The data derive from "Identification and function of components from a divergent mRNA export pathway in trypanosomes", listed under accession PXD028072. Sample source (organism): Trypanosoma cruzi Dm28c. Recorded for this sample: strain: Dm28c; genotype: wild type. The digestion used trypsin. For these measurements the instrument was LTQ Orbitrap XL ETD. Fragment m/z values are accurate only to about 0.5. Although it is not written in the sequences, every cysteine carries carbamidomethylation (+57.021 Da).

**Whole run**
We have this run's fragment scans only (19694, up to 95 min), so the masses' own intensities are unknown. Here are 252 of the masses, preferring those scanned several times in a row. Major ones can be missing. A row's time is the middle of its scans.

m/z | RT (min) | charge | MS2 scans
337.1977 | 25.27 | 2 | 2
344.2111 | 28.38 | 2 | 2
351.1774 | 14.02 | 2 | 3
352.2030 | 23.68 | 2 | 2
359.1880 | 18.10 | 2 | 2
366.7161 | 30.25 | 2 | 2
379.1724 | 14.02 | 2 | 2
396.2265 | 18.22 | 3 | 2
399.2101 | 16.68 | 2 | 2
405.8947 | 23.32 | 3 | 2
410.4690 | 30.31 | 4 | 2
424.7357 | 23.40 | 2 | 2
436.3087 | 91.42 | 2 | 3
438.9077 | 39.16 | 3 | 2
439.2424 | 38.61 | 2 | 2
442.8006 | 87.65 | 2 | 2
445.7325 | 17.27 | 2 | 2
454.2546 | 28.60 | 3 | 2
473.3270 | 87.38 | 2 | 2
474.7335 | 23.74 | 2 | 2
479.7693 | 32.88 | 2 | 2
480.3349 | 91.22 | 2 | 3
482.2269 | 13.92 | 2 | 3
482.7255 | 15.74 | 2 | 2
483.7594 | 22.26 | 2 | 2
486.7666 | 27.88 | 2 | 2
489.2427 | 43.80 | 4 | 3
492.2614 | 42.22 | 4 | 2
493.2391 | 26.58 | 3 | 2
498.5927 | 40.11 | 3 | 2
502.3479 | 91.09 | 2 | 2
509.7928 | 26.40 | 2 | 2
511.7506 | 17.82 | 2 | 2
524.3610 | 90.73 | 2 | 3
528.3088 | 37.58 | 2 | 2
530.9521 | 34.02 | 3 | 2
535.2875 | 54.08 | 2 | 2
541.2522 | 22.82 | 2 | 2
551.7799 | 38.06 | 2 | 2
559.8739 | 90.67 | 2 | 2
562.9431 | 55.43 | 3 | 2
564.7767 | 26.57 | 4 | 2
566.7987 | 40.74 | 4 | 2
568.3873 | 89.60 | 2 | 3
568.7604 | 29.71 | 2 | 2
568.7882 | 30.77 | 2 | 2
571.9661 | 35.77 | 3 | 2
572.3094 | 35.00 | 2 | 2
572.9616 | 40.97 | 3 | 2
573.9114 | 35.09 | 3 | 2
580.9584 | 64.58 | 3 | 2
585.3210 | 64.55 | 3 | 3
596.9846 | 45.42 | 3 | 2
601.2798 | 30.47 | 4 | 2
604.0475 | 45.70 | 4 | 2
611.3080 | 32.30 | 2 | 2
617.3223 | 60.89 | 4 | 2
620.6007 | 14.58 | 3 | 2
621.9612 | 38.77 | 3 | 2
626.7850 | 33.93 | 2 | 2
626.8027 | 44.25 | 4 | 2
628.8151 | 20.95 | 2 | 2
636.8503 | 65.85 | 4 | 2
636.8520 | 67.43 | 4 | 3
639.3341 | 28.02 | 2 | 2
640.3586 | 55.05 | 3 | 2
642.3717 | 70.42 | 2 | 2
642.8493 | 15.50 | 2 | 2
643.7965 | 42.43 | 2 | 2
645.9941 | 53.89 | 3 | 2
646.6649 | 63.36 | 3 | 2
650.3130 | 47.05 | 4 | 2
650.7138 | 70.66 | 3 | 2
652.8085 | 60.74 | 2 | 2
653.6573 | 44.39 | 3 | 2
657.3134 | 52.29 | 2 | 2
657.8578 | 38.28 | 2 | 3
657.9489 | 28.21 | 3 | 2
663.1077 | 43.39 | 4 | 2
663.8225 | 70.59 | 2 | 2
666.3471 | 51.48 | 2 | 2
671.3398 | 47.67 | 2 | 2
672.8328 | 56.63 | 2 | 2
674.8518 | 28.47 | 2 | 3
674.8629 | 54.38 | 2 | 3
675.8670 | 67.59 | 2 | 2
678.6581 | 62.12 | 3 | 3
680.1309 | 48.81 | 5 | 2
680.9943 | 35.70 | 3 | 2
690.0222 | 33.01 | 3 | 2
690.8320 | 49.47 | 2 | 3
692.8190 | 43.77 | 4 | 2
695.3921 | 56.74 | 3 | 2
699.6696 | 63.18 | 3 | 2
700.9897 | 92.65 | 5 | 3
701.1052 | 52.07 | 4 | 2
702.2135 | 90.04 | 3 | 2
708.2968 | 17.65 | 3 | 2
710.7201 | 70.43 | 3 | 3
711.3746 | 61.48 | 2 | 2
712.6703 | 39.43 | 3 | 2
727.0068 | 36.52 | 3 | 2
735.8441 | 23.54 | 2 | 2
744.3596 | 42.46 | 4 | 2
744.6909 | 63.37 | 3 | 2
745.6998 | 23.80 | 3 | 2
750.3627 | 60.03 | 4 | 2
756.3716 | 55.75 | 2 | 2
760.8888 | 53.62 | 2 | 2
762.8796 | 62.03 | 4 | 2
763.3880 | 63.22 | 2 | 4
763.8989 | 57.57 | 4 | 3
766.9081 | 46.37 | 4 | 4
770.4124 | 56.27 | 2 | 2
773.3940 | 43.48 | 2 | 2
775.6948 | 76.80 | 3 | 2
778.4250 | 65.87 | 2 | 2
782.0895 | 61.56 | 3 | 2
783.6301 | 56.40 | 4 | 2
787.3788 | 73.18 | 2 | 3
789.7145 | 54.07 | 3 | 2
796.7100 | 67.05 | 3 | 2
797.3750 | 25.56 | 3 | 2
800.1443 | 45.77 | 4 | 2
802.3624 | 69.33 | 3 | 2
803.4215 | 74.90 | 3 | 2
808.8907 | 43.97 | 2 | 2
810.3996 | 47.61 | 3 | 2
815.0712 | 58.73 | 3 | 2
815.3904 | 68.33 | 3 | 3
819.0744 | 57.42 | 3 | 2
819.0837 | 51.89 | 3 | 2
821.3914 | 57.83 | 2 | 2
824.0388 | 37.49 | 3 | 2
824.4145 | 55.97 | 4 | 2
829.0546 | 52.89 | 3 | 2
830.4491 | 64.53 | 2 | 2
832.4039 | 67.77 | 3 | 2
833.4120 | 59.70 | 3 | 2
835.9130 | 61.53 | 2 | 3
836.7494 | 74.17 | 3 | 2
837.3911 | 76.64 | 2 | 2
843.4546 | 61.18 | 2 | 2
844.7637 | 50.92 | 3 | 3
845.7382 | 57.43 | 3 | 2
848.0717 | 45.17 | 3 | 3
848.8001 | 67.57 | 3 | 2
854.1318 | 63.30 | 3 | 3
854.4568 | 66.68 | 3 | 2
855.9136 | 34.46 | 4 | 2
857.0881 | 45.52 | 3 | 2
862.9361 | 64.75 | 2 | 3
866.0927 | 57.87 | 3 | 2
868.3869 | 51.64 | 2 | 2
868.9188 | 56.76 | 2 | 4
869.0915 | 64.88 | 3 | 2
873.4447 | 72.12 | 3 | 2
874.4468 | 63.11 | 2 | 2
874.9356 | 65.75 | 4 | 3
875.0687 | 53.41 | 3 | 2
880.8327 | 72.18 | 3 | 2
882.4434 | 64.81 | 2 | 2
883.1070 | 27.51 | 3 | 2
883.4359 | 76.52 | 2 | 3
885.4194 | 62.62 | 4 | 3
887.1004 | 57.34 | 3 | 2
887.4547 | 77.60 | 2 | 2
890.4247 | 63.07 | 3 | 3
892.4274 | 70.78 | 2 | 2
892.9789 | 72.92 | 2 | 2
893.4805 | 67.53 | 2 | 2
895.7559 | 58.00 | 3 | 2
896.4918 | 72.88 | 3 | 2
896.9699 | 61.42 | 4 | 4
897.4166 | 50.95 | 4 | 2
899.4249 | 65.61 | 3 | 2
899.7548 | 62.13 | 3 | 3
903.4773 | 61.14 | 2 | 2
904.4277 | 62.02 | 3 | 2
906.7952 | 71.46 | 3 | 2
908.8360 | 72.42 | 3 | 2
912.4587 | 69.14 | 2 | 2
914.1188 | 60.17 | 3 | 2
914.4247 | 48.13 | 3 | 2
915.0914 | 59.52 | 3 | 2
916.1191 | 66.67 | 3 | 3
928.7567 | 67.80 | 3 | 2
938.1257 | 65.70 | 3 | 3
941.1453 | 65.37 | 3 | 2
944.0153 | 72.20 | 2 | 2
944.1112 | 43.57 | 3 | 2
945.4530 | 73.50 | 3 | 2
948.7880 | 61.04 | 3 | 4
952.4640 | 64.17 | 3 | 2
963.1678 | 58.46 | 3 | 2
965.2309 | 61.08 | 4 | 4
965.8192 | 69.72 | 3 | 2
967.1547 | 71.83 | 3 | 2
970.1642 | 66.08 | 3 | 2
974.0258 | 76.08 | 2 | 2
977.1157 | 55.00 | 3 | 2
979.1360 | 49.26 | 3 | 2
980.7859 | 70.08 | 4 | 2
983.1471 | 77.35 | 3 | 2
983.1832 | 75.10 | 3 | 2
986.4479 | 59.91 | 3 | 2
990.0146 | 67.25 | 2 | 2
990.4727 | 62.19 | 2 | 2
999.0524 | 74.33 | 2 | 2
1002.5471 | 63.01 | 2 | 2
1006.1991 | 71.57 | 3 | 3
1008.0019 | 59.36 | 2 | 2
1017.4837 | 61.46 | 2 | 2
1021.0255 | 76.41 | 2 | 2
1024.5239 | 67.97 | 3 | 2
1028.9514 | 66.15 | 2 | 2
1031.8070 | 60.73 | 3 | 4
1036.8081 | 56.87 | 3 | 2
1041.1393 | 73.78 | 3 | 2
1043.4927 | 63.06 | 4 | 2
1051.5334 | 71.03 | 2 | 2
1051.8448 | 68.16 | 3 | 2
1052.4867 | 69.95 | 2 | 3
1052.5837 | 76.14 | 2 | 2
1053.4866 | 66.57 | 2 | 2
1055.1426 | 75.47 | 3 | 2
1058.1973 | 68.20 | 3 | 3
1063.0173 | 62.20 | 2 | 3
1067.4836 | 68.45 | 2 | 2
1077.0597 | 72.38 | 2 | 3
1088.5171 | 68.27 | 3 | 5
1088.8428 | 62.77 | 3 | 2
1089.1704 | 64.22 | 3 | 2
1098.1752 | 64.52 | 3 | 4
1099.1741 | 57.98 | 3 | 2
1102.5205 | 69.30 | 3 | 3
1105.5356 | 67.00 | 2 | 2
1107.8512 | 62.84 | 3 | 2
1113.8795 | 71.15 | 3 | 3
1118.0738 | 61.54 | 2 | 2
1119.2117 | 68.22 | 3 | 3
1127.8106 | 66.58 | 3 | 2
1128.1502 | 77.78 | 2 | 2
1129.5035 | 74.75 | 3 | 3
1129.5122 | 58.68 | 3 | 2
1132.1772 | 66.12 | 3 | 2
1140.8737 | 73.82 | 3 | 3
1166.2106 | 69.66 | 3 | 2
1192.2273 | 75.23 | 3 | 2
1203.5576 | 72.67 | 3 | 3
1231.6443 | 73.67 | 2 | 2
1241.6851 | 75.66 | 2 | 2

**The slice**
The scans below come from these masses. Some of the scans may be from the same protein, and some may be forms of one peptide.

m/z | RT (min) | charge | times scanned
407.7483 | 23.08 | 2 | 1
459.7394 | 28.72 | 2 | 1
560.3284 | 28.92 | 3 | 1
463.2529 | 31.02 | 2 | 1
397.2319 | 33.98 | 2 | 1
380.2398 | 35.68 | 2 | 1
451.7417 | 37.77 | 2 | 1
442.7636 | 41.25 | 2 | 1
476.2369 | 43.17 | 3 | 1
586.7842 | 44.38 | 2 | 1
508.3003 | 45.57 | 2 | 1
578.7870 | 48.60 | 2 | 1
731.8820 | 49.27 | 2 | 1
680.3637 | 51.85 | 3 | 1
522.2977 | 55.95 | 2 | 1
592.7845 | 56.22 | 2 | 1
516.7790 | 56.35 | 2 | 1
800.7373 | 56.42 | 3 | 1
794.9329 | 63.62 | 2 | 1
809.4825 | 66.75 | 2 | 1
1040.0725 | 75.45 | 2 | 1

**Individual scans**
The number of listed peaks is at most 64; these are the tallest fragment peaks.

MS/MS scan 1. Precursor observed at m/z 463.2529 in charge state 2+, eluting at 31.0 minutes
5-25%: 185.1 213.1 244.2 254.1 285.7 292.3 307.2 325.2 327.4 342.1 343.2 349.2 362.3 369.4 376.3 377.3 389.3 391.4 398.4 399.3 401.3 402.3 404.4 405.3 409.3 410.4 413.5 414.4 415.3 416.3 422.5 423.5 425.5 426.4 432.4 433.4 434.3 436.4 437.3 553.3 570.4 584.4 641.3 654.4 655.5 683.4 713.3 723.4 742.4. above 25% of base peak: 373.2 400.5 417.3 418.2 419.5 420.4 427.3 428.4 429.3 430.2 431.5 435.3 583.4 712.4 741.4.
Best hit: SPSAPLPEK (confident)
Explained peaks:
185.1 b2
244.2 a3
254.1 b3-18
292.3 y5^2+
325.2 b4-18
373.2 y3
553.3 b6
583.4 y5
584.4 y5 iso1
654.4 y6
655.5 y6 iso1
723.4 y7-18
741.4 y7
742.4 y7 iso1

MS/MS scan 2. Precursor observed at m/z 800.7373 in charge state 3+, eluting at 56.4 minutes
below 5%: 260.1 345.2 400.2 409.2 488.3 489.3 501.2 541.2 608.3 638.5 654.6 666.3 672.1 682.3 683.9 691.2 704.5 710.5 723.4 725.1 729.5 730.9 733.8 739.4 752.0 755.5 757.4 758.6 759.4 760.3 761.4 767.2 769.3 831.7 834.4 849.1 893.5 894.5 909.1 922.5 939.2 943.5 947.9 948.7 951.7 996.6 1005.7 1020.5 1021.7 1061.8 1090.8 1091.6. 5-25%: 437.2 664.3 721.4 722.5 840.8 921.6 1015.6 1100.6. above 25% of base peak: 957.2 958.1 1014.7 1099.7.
Best hit: AMGLDPANLRPEDVSLGYTPQR (confident)
Explained peaks:
260.1 b3
400.2 y3
488.3 b5
489.3 b5 iso1
501.2 y4
664.3 y5
721.4 y6
722.5 y6 iso1
759.4 y13^2+
834.4 y7
921.6 y8
922.5 y8 iso1
957.2 y17^2+
1014.7 y18^2+
1020.5 y9
1021.7 y9 iso1
1099.7 y20^2+

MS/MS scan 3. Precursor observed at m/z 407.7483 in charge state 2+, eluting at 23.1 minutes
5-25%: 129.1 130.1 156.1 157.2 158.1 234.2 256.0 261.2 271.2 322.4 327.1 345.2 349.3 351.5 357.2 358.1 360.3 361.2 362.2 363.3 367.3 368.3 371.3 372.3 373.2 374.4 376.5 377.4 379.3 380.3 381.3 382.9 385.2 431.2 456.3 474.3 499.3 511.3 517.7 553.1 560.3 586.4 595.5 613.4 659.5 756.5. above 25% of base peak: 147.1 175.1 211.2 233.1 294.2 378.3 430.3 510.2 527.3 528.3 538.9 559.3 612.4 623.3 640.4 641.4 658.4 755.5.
Best hit: RVEAAIR (possible); RVEAALR (possible)
Explained peaks (first sequence):
129.1 a1
158.1 y1-17
175.1 y1
271.2 y2-17 or y5-18^2+
357.2 a3
385.2 b3
430.3 y4
431.2 y4 iso1
510.2 b5-17
511.3 b5-17 iso1
527.3 b5
528.3 b5 iso1
559.3 y5
560.3 y5 iso1
623.3 b6-17
640.4 b6
658.4 y6
659.5 y6 iso1

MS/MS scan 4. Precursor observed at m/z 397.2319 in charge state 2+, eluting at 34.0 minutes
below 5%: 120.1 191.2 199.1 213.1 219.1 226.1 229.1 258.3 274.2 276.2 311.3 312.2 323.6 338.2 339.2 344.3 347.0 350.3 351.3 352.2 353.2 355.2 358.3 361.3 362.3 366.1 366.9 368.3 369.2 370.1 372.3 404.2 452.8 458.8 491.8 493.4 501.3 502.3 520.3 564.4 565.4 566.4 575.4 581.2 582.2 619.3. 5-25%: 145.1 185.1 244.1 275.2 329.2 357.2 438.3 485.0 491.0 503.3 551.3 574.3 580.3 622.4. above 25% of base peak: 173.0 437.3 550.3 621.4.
Best hit: TAALYVR (confident)
Explained peaks:
145.1 a2
173.0 b2
226.1 b3-18
244.1 b3
274.2 y2
339.2 b4-18
357.2 b4
358.3 b4 iso1
437.3 y3
438.3 y3 iso1
520.3 b5
550.3 y4
551.3 y4 iso1
619.3 b6
621.4 y5
622.4 y5 iso1

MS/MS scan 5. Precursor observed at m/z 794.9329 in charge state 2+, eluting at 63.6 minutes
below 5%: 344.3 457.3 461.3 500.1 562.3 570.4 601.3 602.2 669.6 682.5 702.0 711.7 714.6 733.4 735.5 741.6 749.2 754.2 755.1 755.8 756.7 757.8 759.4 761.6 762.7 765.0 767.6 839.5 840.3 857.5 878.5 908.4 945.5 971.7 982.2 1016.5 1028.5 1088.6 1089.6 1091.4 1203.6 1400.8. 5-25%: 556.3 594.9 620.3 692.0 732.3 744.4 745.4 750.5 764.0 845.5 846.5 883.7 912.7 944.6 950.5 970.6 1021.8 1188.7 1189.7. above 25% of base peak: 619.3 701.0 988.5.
Best hit: TSPDPFVLIGTSGIGK (confident)
Explained peaks:
461.3 y5
562.3 y6
594.9 y12^2+
601.3 y7-18
602.2 y7-17
619.3 y7
620.3 y7 iso1
701.0 y14^2+
732.3 y8
733.4 y8 iso1
744.4 b7 or y15^2+
839.5 b8-18
840.3 b8-18 iso1
845.5 y9
846.5 y9 iso1
857.5 b8
944.6 y10
945.5 y10 iso1
970.6 b9
971.7 b9 iso1
1188.7 y12
1189.7 y12 iso1
1400.8 y14

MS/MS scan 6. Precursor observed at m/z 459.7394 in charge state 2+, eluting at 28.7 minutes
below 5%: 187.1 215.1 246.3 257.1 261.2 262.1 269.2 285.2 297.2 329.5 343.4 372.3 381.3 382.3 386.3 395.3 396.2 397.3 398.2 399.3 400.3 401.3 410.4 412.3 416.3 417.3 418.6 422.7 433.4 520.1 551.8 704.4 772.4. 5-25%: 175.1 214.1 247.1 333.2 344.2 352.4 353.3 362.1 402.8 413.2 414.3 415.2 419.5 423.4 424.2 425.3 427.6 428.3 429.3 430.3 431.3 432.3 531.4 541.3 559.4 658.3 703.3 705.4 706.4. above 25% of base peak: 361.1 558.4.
Best hit: GGVM[+15.9949]PSLNK (confident)
Explained peaks:
214.1 b3
261.2 y2
353.3 y6^2+
361.1 b4
362.1 b4 iso1
402.8 y7^2+
431.3 y8^2+
541.3 y5-17
558.4 y5
559.4 y5 iso1
658.3 b7
705.4 y6
706.4 y6 iso1
772.4 b8

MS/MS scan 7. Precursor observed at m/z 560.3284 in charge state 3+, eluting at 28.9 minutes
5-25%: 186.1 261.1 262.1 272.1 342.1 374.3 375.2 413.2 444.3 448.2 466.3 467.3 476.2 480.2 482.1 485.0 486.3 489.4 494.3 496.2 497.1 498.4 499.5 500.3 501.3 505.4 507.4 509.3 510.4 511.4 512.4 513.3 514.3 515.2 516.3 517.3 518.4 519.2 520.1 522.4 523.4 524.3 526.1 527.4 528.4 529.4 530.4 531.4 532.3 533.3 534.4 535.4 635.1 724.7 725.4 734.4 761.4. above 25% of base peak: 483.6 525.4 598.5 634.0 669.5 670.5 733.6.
Best hit: NVQAAATKPTAVVRPR (confident)
Explained peaks:
186.1 a2
272.1 y2
342.1 b3
413.2 b4
448.2 y8^2+
466.3 b5-18
509.3 y4-18
512.4 y9^2+
527.4 y4 or b11^2+
598.5 y11^2+
634.0 y12^2+
669.5 y13^2+
733.6 y14^2+

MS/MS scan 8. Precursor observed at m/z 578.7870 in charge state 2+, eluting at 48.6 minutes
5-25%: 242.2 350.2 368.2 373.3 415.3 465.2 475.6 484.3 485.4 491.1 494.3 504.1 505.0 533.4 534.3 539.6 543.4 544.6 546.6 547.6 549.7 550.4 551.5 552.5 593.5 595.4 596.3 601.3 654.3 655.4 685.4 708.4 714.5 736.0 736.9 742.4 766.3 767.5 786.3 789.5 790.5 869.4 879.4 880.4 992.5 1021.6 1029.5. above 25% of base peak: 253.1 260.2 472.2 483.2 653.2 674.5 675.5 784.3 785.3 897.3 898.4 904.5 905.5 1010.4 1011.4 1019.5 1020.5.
Best hit: HDDDLGMLLK (confident)
Explained peaks:
242.2 y2-18
253.1 b2
260.2 y2
368.2 b3
373.3 y3
465.2 b4-18
483.2 b4
484.3 b4 iso1
596.3 b5
653.2 b6
654.3 b6 iso1
674.5 y6
675.5 y6 iso1
766.3 b7-18
784.3 b7
785.3 b7 iso1
789.5 y7
790.5 y7 iso1
869.4 a8
879.4 b8-18
897.3 b8
898.4 b8 iso1
904.5 y8
905.5 y8 iso1
992.5 b9-18
1010.4 b9
1011.4 b9 iso1
1019.5 y9
1020.5 y9 iso1

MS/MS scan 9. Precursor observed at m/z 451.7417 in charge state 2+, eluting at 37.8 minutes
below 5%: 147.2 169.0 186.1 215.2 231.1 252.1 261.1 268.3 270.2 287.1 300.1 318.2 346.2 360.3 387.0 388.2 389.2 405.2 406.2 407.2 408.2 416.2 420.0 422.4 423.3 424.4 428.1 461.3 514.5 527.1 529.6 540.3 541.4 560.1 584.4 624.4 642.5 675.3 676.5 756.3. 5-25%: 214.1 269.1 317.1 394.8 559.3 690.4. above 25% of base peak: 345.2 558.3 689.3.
Against scan 6, this peptide measures about 16.00 Da lighter. Recurring here: that scan's b3 and y5. Moved by the same mass, divided by the ion's charge: that scan's b4 to 345.2, y6 to 689.3, y7^2+ to 394.8.
Best hit: GGVMPSLNK (confident)
Explained peaks:
186.1 a3
214.1 b3
231.1 y4^2+
317.1 a4
345.2 b4
394.8 y7^2+
541.4 y5-17
558.3 y5
559.3 y5 iso1
689.3 y6
690.4 y6 iso1

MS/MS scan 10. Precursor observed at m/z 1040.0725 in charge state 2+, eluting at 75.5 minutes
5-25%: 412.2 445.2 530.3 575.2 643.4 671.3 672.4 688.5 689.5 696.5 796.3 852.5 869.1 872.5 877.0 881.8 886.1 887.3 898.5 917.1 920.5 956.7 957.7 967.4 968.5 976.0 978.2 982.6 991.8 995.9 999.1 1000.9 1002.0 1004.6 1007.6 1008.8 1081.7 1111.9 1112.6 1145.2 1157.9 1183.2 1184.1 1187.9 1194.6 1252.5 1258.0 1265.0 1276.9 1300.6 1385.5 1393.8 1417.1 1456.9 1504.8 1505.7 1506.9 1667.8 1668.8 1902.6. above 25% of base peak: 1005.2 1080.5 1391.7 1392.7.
Best hit: NALIYLPTLIDADVGTYVK (probable)
Explained peaks:
412.2 b4
575.2 b5
671.3 b6-17
672.4 b6-17 iso1
688.5 b6
689.5 b6 iso1
696.5 y13^2+
852.5 y8
967.4 y9
982.6 b9-17
1080.5 y10
1112.6 b10
1391.7 y13
1392.7 y13 iso1
1504.8 y14
1505.7 y14 iso1
1667.8 y15

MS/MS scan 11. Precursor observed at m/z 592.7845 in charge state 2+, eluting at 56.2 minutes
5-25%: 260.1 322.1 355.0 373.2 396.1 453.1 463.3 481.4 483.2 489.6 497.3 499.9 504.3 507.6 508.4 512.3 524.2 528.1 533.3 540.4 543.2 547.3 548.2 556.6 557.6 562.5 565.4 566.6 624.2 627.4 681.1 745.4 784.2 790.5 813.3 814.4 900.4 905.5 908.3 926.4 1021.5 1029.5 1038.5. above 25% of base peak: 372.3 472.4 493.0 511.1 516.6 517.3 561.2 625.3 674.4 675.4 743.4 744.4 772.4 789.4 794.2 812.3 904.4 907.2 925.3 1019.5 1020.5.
Against scan 8, the neutral mass is about 27.99 Da heavier. Recurring here: that scan's y2, y3, y6, y7, y8 and y9. Shifted by that mass: that scan's b3 to 396.1, b4 to 511.1, b5 to 624.2, b6 to 681.1, b7 to 812.3.
Best hit: [+27.9949]-HDDDLGMLLK (probable)
Explained peaks:
260.1 y2
373.2 y3
396.1 b3
483.2 a4
493.0 b4-18
504.3 y4
511.1 b4
512.3 b4 iso1
561.2 y5
624.2 b5
674.4 y6
675.4 y6 iso1
681.1 b6
789.4 y7
790.5 y7 iso1
794.2 b7-18
812.3 b7
813.3 b7 iso1
904.4 y8
905.5 y8 iso1
925.3 b8
926.4 b8 iso1
1019.5 y9
1020.5 y9 iso1
1038.5 b9

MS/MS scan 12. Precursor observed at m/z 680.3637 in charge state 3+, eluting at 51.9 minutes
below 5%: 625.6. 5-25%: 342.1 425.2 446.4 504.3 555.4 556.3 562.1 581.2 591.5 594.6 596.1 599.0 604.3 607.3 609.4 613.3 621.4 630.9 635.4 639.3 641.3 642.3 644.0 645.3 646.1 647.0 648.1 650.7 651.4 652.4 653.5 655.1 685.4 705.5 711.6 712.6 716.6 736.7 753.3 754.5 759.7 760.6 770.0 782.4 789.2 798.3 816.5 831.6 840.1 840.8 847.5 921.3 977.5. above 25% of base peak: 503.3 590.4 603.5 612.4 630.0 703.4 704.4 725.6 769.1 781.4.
Best hit: LGPRDEIPEDTIISGGTLR (confident)
Explained peaks:
446.4 y4
503.3 y5
590.4 y6
591.5 y6 iso1
603.5 b11-18^2+
612.4 b11^2+
630.0 y12^2+
703.4 y7
704.4 y7 iso1
725.6 b13^2+
769.1 b14^2+
781.4 b7
782.4 b7 iso1
816.5 y8

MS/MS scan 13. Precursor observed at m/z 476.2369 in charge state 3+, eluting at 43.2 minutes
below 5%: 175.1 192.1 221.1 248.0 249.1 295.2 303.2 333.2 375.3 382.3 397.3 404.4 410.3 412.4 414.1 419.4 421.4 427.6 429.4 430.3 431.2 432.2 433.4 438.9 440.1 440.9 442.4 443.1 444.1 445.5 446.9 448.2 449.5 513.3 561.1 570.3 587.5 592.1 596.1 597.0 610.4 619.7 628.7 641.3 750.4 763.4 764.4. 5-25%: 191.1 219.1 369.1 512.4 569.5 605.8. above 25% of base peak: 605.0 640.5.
Best hit: FAANFLSDEEKR (confident)
Explained peaks:
191.1 a2
219.1 b2
382.3 y6^2+
432.2 y3
438.9 y7^2+
512.4 y8^2+
569.5 y9^2+
605.0 y10^2+
640.5 y11^2+
763.4 y6
764.4 y6 iso1

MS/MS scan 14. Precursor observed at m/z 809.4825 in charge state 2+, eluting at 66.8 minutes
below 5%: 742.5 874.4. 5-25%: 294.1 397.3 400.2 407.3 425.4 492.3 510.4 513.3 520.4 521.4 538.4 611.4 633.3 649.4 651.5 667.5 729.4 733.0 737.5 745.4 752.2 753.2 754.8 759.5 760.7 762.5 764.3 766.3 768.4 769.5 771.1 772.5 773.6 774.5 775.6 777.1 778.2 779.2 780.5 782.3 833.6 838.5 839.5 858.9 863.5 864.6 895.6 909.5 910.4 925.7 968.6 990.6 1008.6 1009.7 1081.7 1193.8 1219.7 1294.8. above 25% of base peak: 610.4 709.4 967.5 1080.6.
Best hit: LPLTLIEEVPLPQR (confident)
Explained peaks:
397.3 a4
400.2 y3
407.3 b4-18
425.4 b4
510.4 a5
513.3 y4
520.4 b5-18
538.4 b5
610.4 y5
611.4 y5 iso1
633.3 b6-18
651.5 b6
709.4 y6
753.2 y13^2+
762.5 b7-18
780.5 b7
838.5 y7
839.5 y7 iso1
909.5 b8
910.4 b8 iso1
967.5 y8
968.6 y8 iso1
990.6 b9-18
1008.6 b9
1009.7 b9 iso1
1080.6 y9
1081.7 y9 iso1
1193.8 y10
1294.8 y11

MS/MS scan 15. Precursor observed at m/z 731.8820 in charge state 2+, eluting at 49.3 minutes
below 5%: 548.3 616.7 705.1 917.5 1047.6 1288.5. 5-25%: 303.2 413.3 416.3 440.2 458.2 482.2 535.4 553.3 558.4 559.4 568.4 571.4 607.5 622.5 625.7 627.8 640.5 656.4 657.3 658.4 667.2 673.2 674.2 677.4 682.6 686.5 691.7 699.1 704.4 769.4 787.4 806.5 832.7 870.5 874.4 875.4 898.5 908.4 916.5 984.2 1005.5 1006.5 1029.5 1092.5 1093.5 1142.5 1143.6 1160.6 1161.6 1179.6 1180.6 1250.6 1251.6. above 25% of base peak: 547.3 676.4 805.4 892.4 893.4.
Best hit: VLASSLSEEMIQR (confident)
Explained peaks:
303.2 y2
416.3 y3
440.2 b5-18
458.2 b5
547.3 y4
548.3 y4 iso1
553.3 b6-18
571.4 b6
676.4 y5
677.4 y5 iso1
769.4 b8-18
787.4 b8
805.4 y6
806.5 y6 iso1
874.4 y7-18
892.4 y7
893.4 y7 iso1
898.5 b9-18
916.5 b9
917.5 b9 iso1
1005.5 y8
1006.5 y8 iso1
1029.5 b10-18
1047.6 b10
1092.5 y9
1093.5 y9 iso1
1160.6 b11
1161.6 y10-18
1179.6 y10
1180.6 y10 iso1
1250.6 y11
1251.6 y11 iso1
1288.5 b12

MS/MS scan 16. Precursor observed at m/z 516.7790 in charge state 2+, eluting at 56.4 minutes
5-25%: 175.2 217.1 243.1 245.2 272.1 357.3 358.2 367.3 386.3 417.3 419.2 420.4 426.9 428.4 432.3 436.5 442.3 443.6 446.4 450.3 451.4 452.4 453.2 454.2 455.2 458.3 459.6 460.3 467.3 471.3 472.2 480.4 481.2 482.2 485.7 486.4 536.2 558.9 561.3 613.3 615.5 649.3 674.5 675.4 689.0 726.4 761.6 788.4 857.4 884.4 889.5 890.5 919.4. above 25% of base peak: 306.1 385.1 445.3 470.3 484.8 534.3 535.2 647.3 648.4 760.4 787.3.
Best hit: AAELLDIMR selected as M+1 (probable)
Explained peaks:
175.2 y1
272.1 b3
306.1 y2
367.3 b4-18
385.1 b4
419.2 y3
445.3 y7^2+
470.3 a5
534.3 y4
535.2 y4 iso1
613.3 b6
647.3 y5
648.4 y5 iso1
726.4 b7
760.4 y6
761.6 y6 iso1
857.4 b8
889.5 y7
890.5 y7 iso1

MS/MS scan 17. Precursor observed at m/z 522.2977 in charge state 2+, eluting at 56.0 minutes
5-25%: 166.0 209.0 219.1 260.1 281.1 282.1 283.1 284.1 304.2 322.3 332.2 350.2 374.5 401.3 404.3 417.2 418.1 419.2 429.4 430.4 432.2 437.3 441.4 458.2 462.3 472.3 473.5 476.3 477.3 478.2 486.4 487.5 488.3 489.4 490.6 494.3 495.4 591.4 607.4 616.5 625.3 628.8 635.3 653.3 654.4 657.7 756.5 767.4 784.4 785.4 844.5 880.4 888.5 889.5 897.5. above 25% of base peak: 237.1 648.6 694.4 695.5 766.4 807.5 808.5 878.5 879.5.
Best hit: [+27.9949]-HALSSFLLK (probable)
Explained peaks:
166.0 b1
209.0 a2
219.1 b2-18
237.1 b2
260.1 y2
304.2 y5^2+
322.3 a3
332.2 b3-18
350.2 b3
404.3 y7^2+
437.3 b4
607.4 y5
653.3 b6-18
654.4 b6-18 iso1
694.4 y6
695.5 y6 iso1
766.4 b7-18
767.4 b7-18 iso1
784.4 b7
785.4 b7 iso1
807.5 y7
808.5 y7 iso1
878.5 y8
897.5 b8

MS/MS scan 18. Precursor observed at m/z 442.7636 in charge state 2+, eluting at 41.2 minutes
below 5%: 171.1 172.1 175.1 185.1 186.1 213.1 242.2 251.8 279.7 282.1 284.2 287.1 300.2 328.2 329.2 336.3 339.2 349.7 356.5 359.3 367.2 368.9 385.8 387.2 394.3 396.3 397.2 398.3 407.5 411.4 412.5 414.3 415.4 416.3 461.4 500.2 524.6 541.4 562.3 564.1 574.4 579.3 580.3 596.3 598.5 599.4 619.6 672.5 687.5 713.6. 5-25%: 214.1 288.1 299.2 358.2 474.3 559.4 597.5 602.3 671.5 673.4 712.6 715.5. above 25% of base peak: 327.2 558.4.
Best hit: GGVIPSLNK (probable)
Explained peaks:
214.1 b3
299.2 a4
327.2 b4
541.4 y5-17
558.4 y5
559.4 y5 iso1
671.5 y6
672.5 y6 iso1

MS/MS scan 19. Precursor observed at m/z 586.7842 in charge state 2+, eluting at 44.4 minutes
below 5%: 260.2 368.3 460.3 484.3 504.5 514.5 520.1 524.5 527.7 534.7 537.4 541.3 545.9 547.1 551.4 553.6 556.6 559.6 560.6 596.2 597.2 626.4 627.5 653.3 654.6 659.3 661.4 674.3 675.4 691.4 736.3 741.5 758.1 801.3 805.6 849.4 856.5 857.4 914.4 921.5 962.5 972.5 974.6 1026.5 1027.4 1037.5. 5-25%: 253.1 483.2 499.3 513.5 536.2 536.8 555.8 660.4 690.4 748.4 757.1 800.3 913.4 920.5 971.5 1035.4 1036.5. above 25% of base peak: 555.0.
Compared with scan 8, this peptide measures about 15.99 Da heavier. Recurring here: that scan's b2, b3, b4, b5, b6 and y2. Shifted by that mass: that scan's b7 to 800.3, b8 to 913.4, b9 to 1026.5, y6 to 690.4, y7 to 805.6.
Best hit: HDDDLGM[+15.9949]LLK (confident)
Explained peaks:
253.1 b2
260.2 y2
368.3 b3
483.2 b4
484.3 b4 iso1
596.2 b5
653.3 b6
690.4 y6
691.4 y6 iso1
800.3 b7
801.3 b7 iso1
805.6 y7
913.4 b8
914.4 b8 iso1
920.5 y8
921.5 y8 iso1
1026.5 b9
1027.4 b9 iso1

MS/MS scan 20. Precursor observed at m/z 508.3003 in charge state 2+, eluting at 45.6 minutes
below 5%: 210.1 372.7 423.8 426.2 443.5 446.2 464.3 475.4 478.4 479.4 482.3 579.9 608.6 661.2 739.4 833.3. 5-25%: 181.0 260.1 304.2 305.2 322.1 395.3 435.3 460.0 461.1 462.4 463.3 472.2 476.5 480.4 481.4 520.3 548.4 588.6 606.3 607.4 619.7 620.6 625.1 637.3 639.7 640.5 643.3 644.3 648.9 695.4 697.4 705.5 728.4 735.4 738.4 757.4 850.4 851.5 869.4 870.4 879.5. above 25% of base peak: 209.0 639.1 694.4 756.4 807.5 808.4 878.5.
Compared with scan 17, the neutral mass is about 27.99 Da lighter. Recurring here: that scan's y2, y6, y7 and y8. Shifted by that mass: scan 17's b2 to 209.0, b3 to 322.1, b7 to 756.4, b8 to 869.4.
Best hit: HALSSFLLK (confident)
Explained peaks:
181.0 a2
209.0 b2
260.1 y2
304.2 b3-18
322.1 b3
520.3 y4
643.3 b6
644.3 b6 iso1
694.4 y6
695.4 y6 iso1
738.4 b7-18
739.4 b7-18 iso1
756.4 b7
757.4 b7 iso1
807.5 y7
808.4 y7 iso1
869.4 b8
870.4 b8 iso1
878.5 y8
879.5 y8 iso1

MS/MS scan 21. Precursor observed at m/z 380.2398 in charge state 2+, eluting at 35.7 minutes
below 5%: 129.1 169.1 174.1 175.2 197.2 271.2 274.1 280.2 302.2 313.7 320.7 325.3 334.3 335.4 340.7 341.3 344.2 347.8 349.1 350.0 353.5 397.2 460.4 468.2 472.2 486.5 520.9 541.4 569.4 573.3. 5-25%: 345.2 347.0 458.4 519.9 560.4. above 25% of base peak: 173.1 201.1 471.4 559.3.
Best hit: TVTLAVR (confident)
Explained peaks:
173.1 a2
201.1 b2
302.2 b3
320.7 y6-18^2+
345.2 y3
397.2 b4-18
458.4 y4
559.3 y5
560.4 y5 iso1

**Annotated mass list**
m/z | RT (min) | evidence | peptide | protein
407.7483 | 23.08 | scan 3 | RVEAAIR (I or L uncertain) | Uncharacterized protein (V5BT90)
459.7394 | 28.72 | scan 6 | GGVM[+15.9949]PSLNK | Histone H2A (P35066)
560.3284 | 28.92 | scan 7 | NVQAAATKPTAVVRPR | Uncharacterized protein (V5BWW0)
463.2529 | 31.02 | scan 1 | SPSAPLPEK | Uncharacterized protein (V5BWW0)
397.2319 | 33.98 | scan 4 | TAALYVR | Uncharacterized protein (V5BT90)
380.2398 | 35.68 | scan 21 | TVTLAVR | Histone H2A (P35066)
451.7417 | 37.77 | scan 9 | GGVMPSLNK | Histone H2A (P35066)
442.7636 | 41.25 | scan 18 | GGVIPSLNK | a variant or close relative of Histone H2A (P35066)
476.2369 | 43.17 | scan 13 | FAANFLSDEEKR | Uncharacterized protein (V5D309)
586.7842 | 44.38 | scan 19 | HDDDLGM[+15.9949]LLK | Histone H2A (P35066)
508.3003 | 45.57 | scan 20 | HALSSFLLK | Uncharacterized protein (V5BT90)
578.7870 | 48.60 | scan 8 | HDDDLGMLLK | Histone H2A (P35066)
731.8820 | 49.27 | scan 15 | VLASSLSEEMIQR | Uncharacterized protein (V5D309)
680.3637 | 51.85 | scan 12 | LGPRDEIPEDTIISGGTLR | Uncharacterized protein (V5D309)
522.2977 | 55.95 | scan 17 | [+27.9949]-HALSSFLLK | Uncharacterized protein (V5BT90)
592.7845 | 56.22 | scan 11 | [+27.9949]-HDDDLGMLLK | Histone H2A (P35066)
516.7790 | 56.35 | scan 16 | AAELLDIMR selected as M+1 | Kinetoplast DNA-associated protein (V5BCP2)
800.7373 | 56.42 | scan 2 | AMGLDPANLRPEDVSLGYTPQR | Uncharacterized protein (V5D309)
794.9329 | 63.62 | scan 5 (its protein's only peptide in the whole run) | TSPDPFVLIGTSGIGK | Retrotransposon hot spot (RHS) protein (V5BCL4) (rests on one peptide)
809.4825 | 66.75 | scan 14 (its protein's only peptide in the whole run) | LPLTLIEEVPLPQR | Cyclophilin (V5BP10) (rests on one peptide)
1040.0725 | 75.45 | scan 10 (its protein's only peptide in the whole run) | NALIYLPTLIDADVGTYVK | Large ribosomal subunit protein uL3m (V5BPV7) (rests on one peptide)

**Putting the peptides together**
- Scans 1 and 7: 2 peptides of Uncharacterized protein (TCDM_00470, V5BWW0). These scans cover residues 268-283 and 464-472 of its 489 residues.
- Scans 2, 12, 13 and 15: 4 peptides of Uncharacterized protein (TCDM_10493, V5D309). These scans cover residues 77-89, 150-168 and 194-227 of its 336 residues.
- Scans 3, 4, 17 and 20: 3 peptides of Uncharacterized protein (TCDM_03488, V5BT90). These scans cover residues 9-17, 49-55 and 91-97 of its 146 residues.
- Scans 6, 8, 9, 11, 18, 19 and 21: 4 peptides of Histone H2A (P35066) or of its close relatives.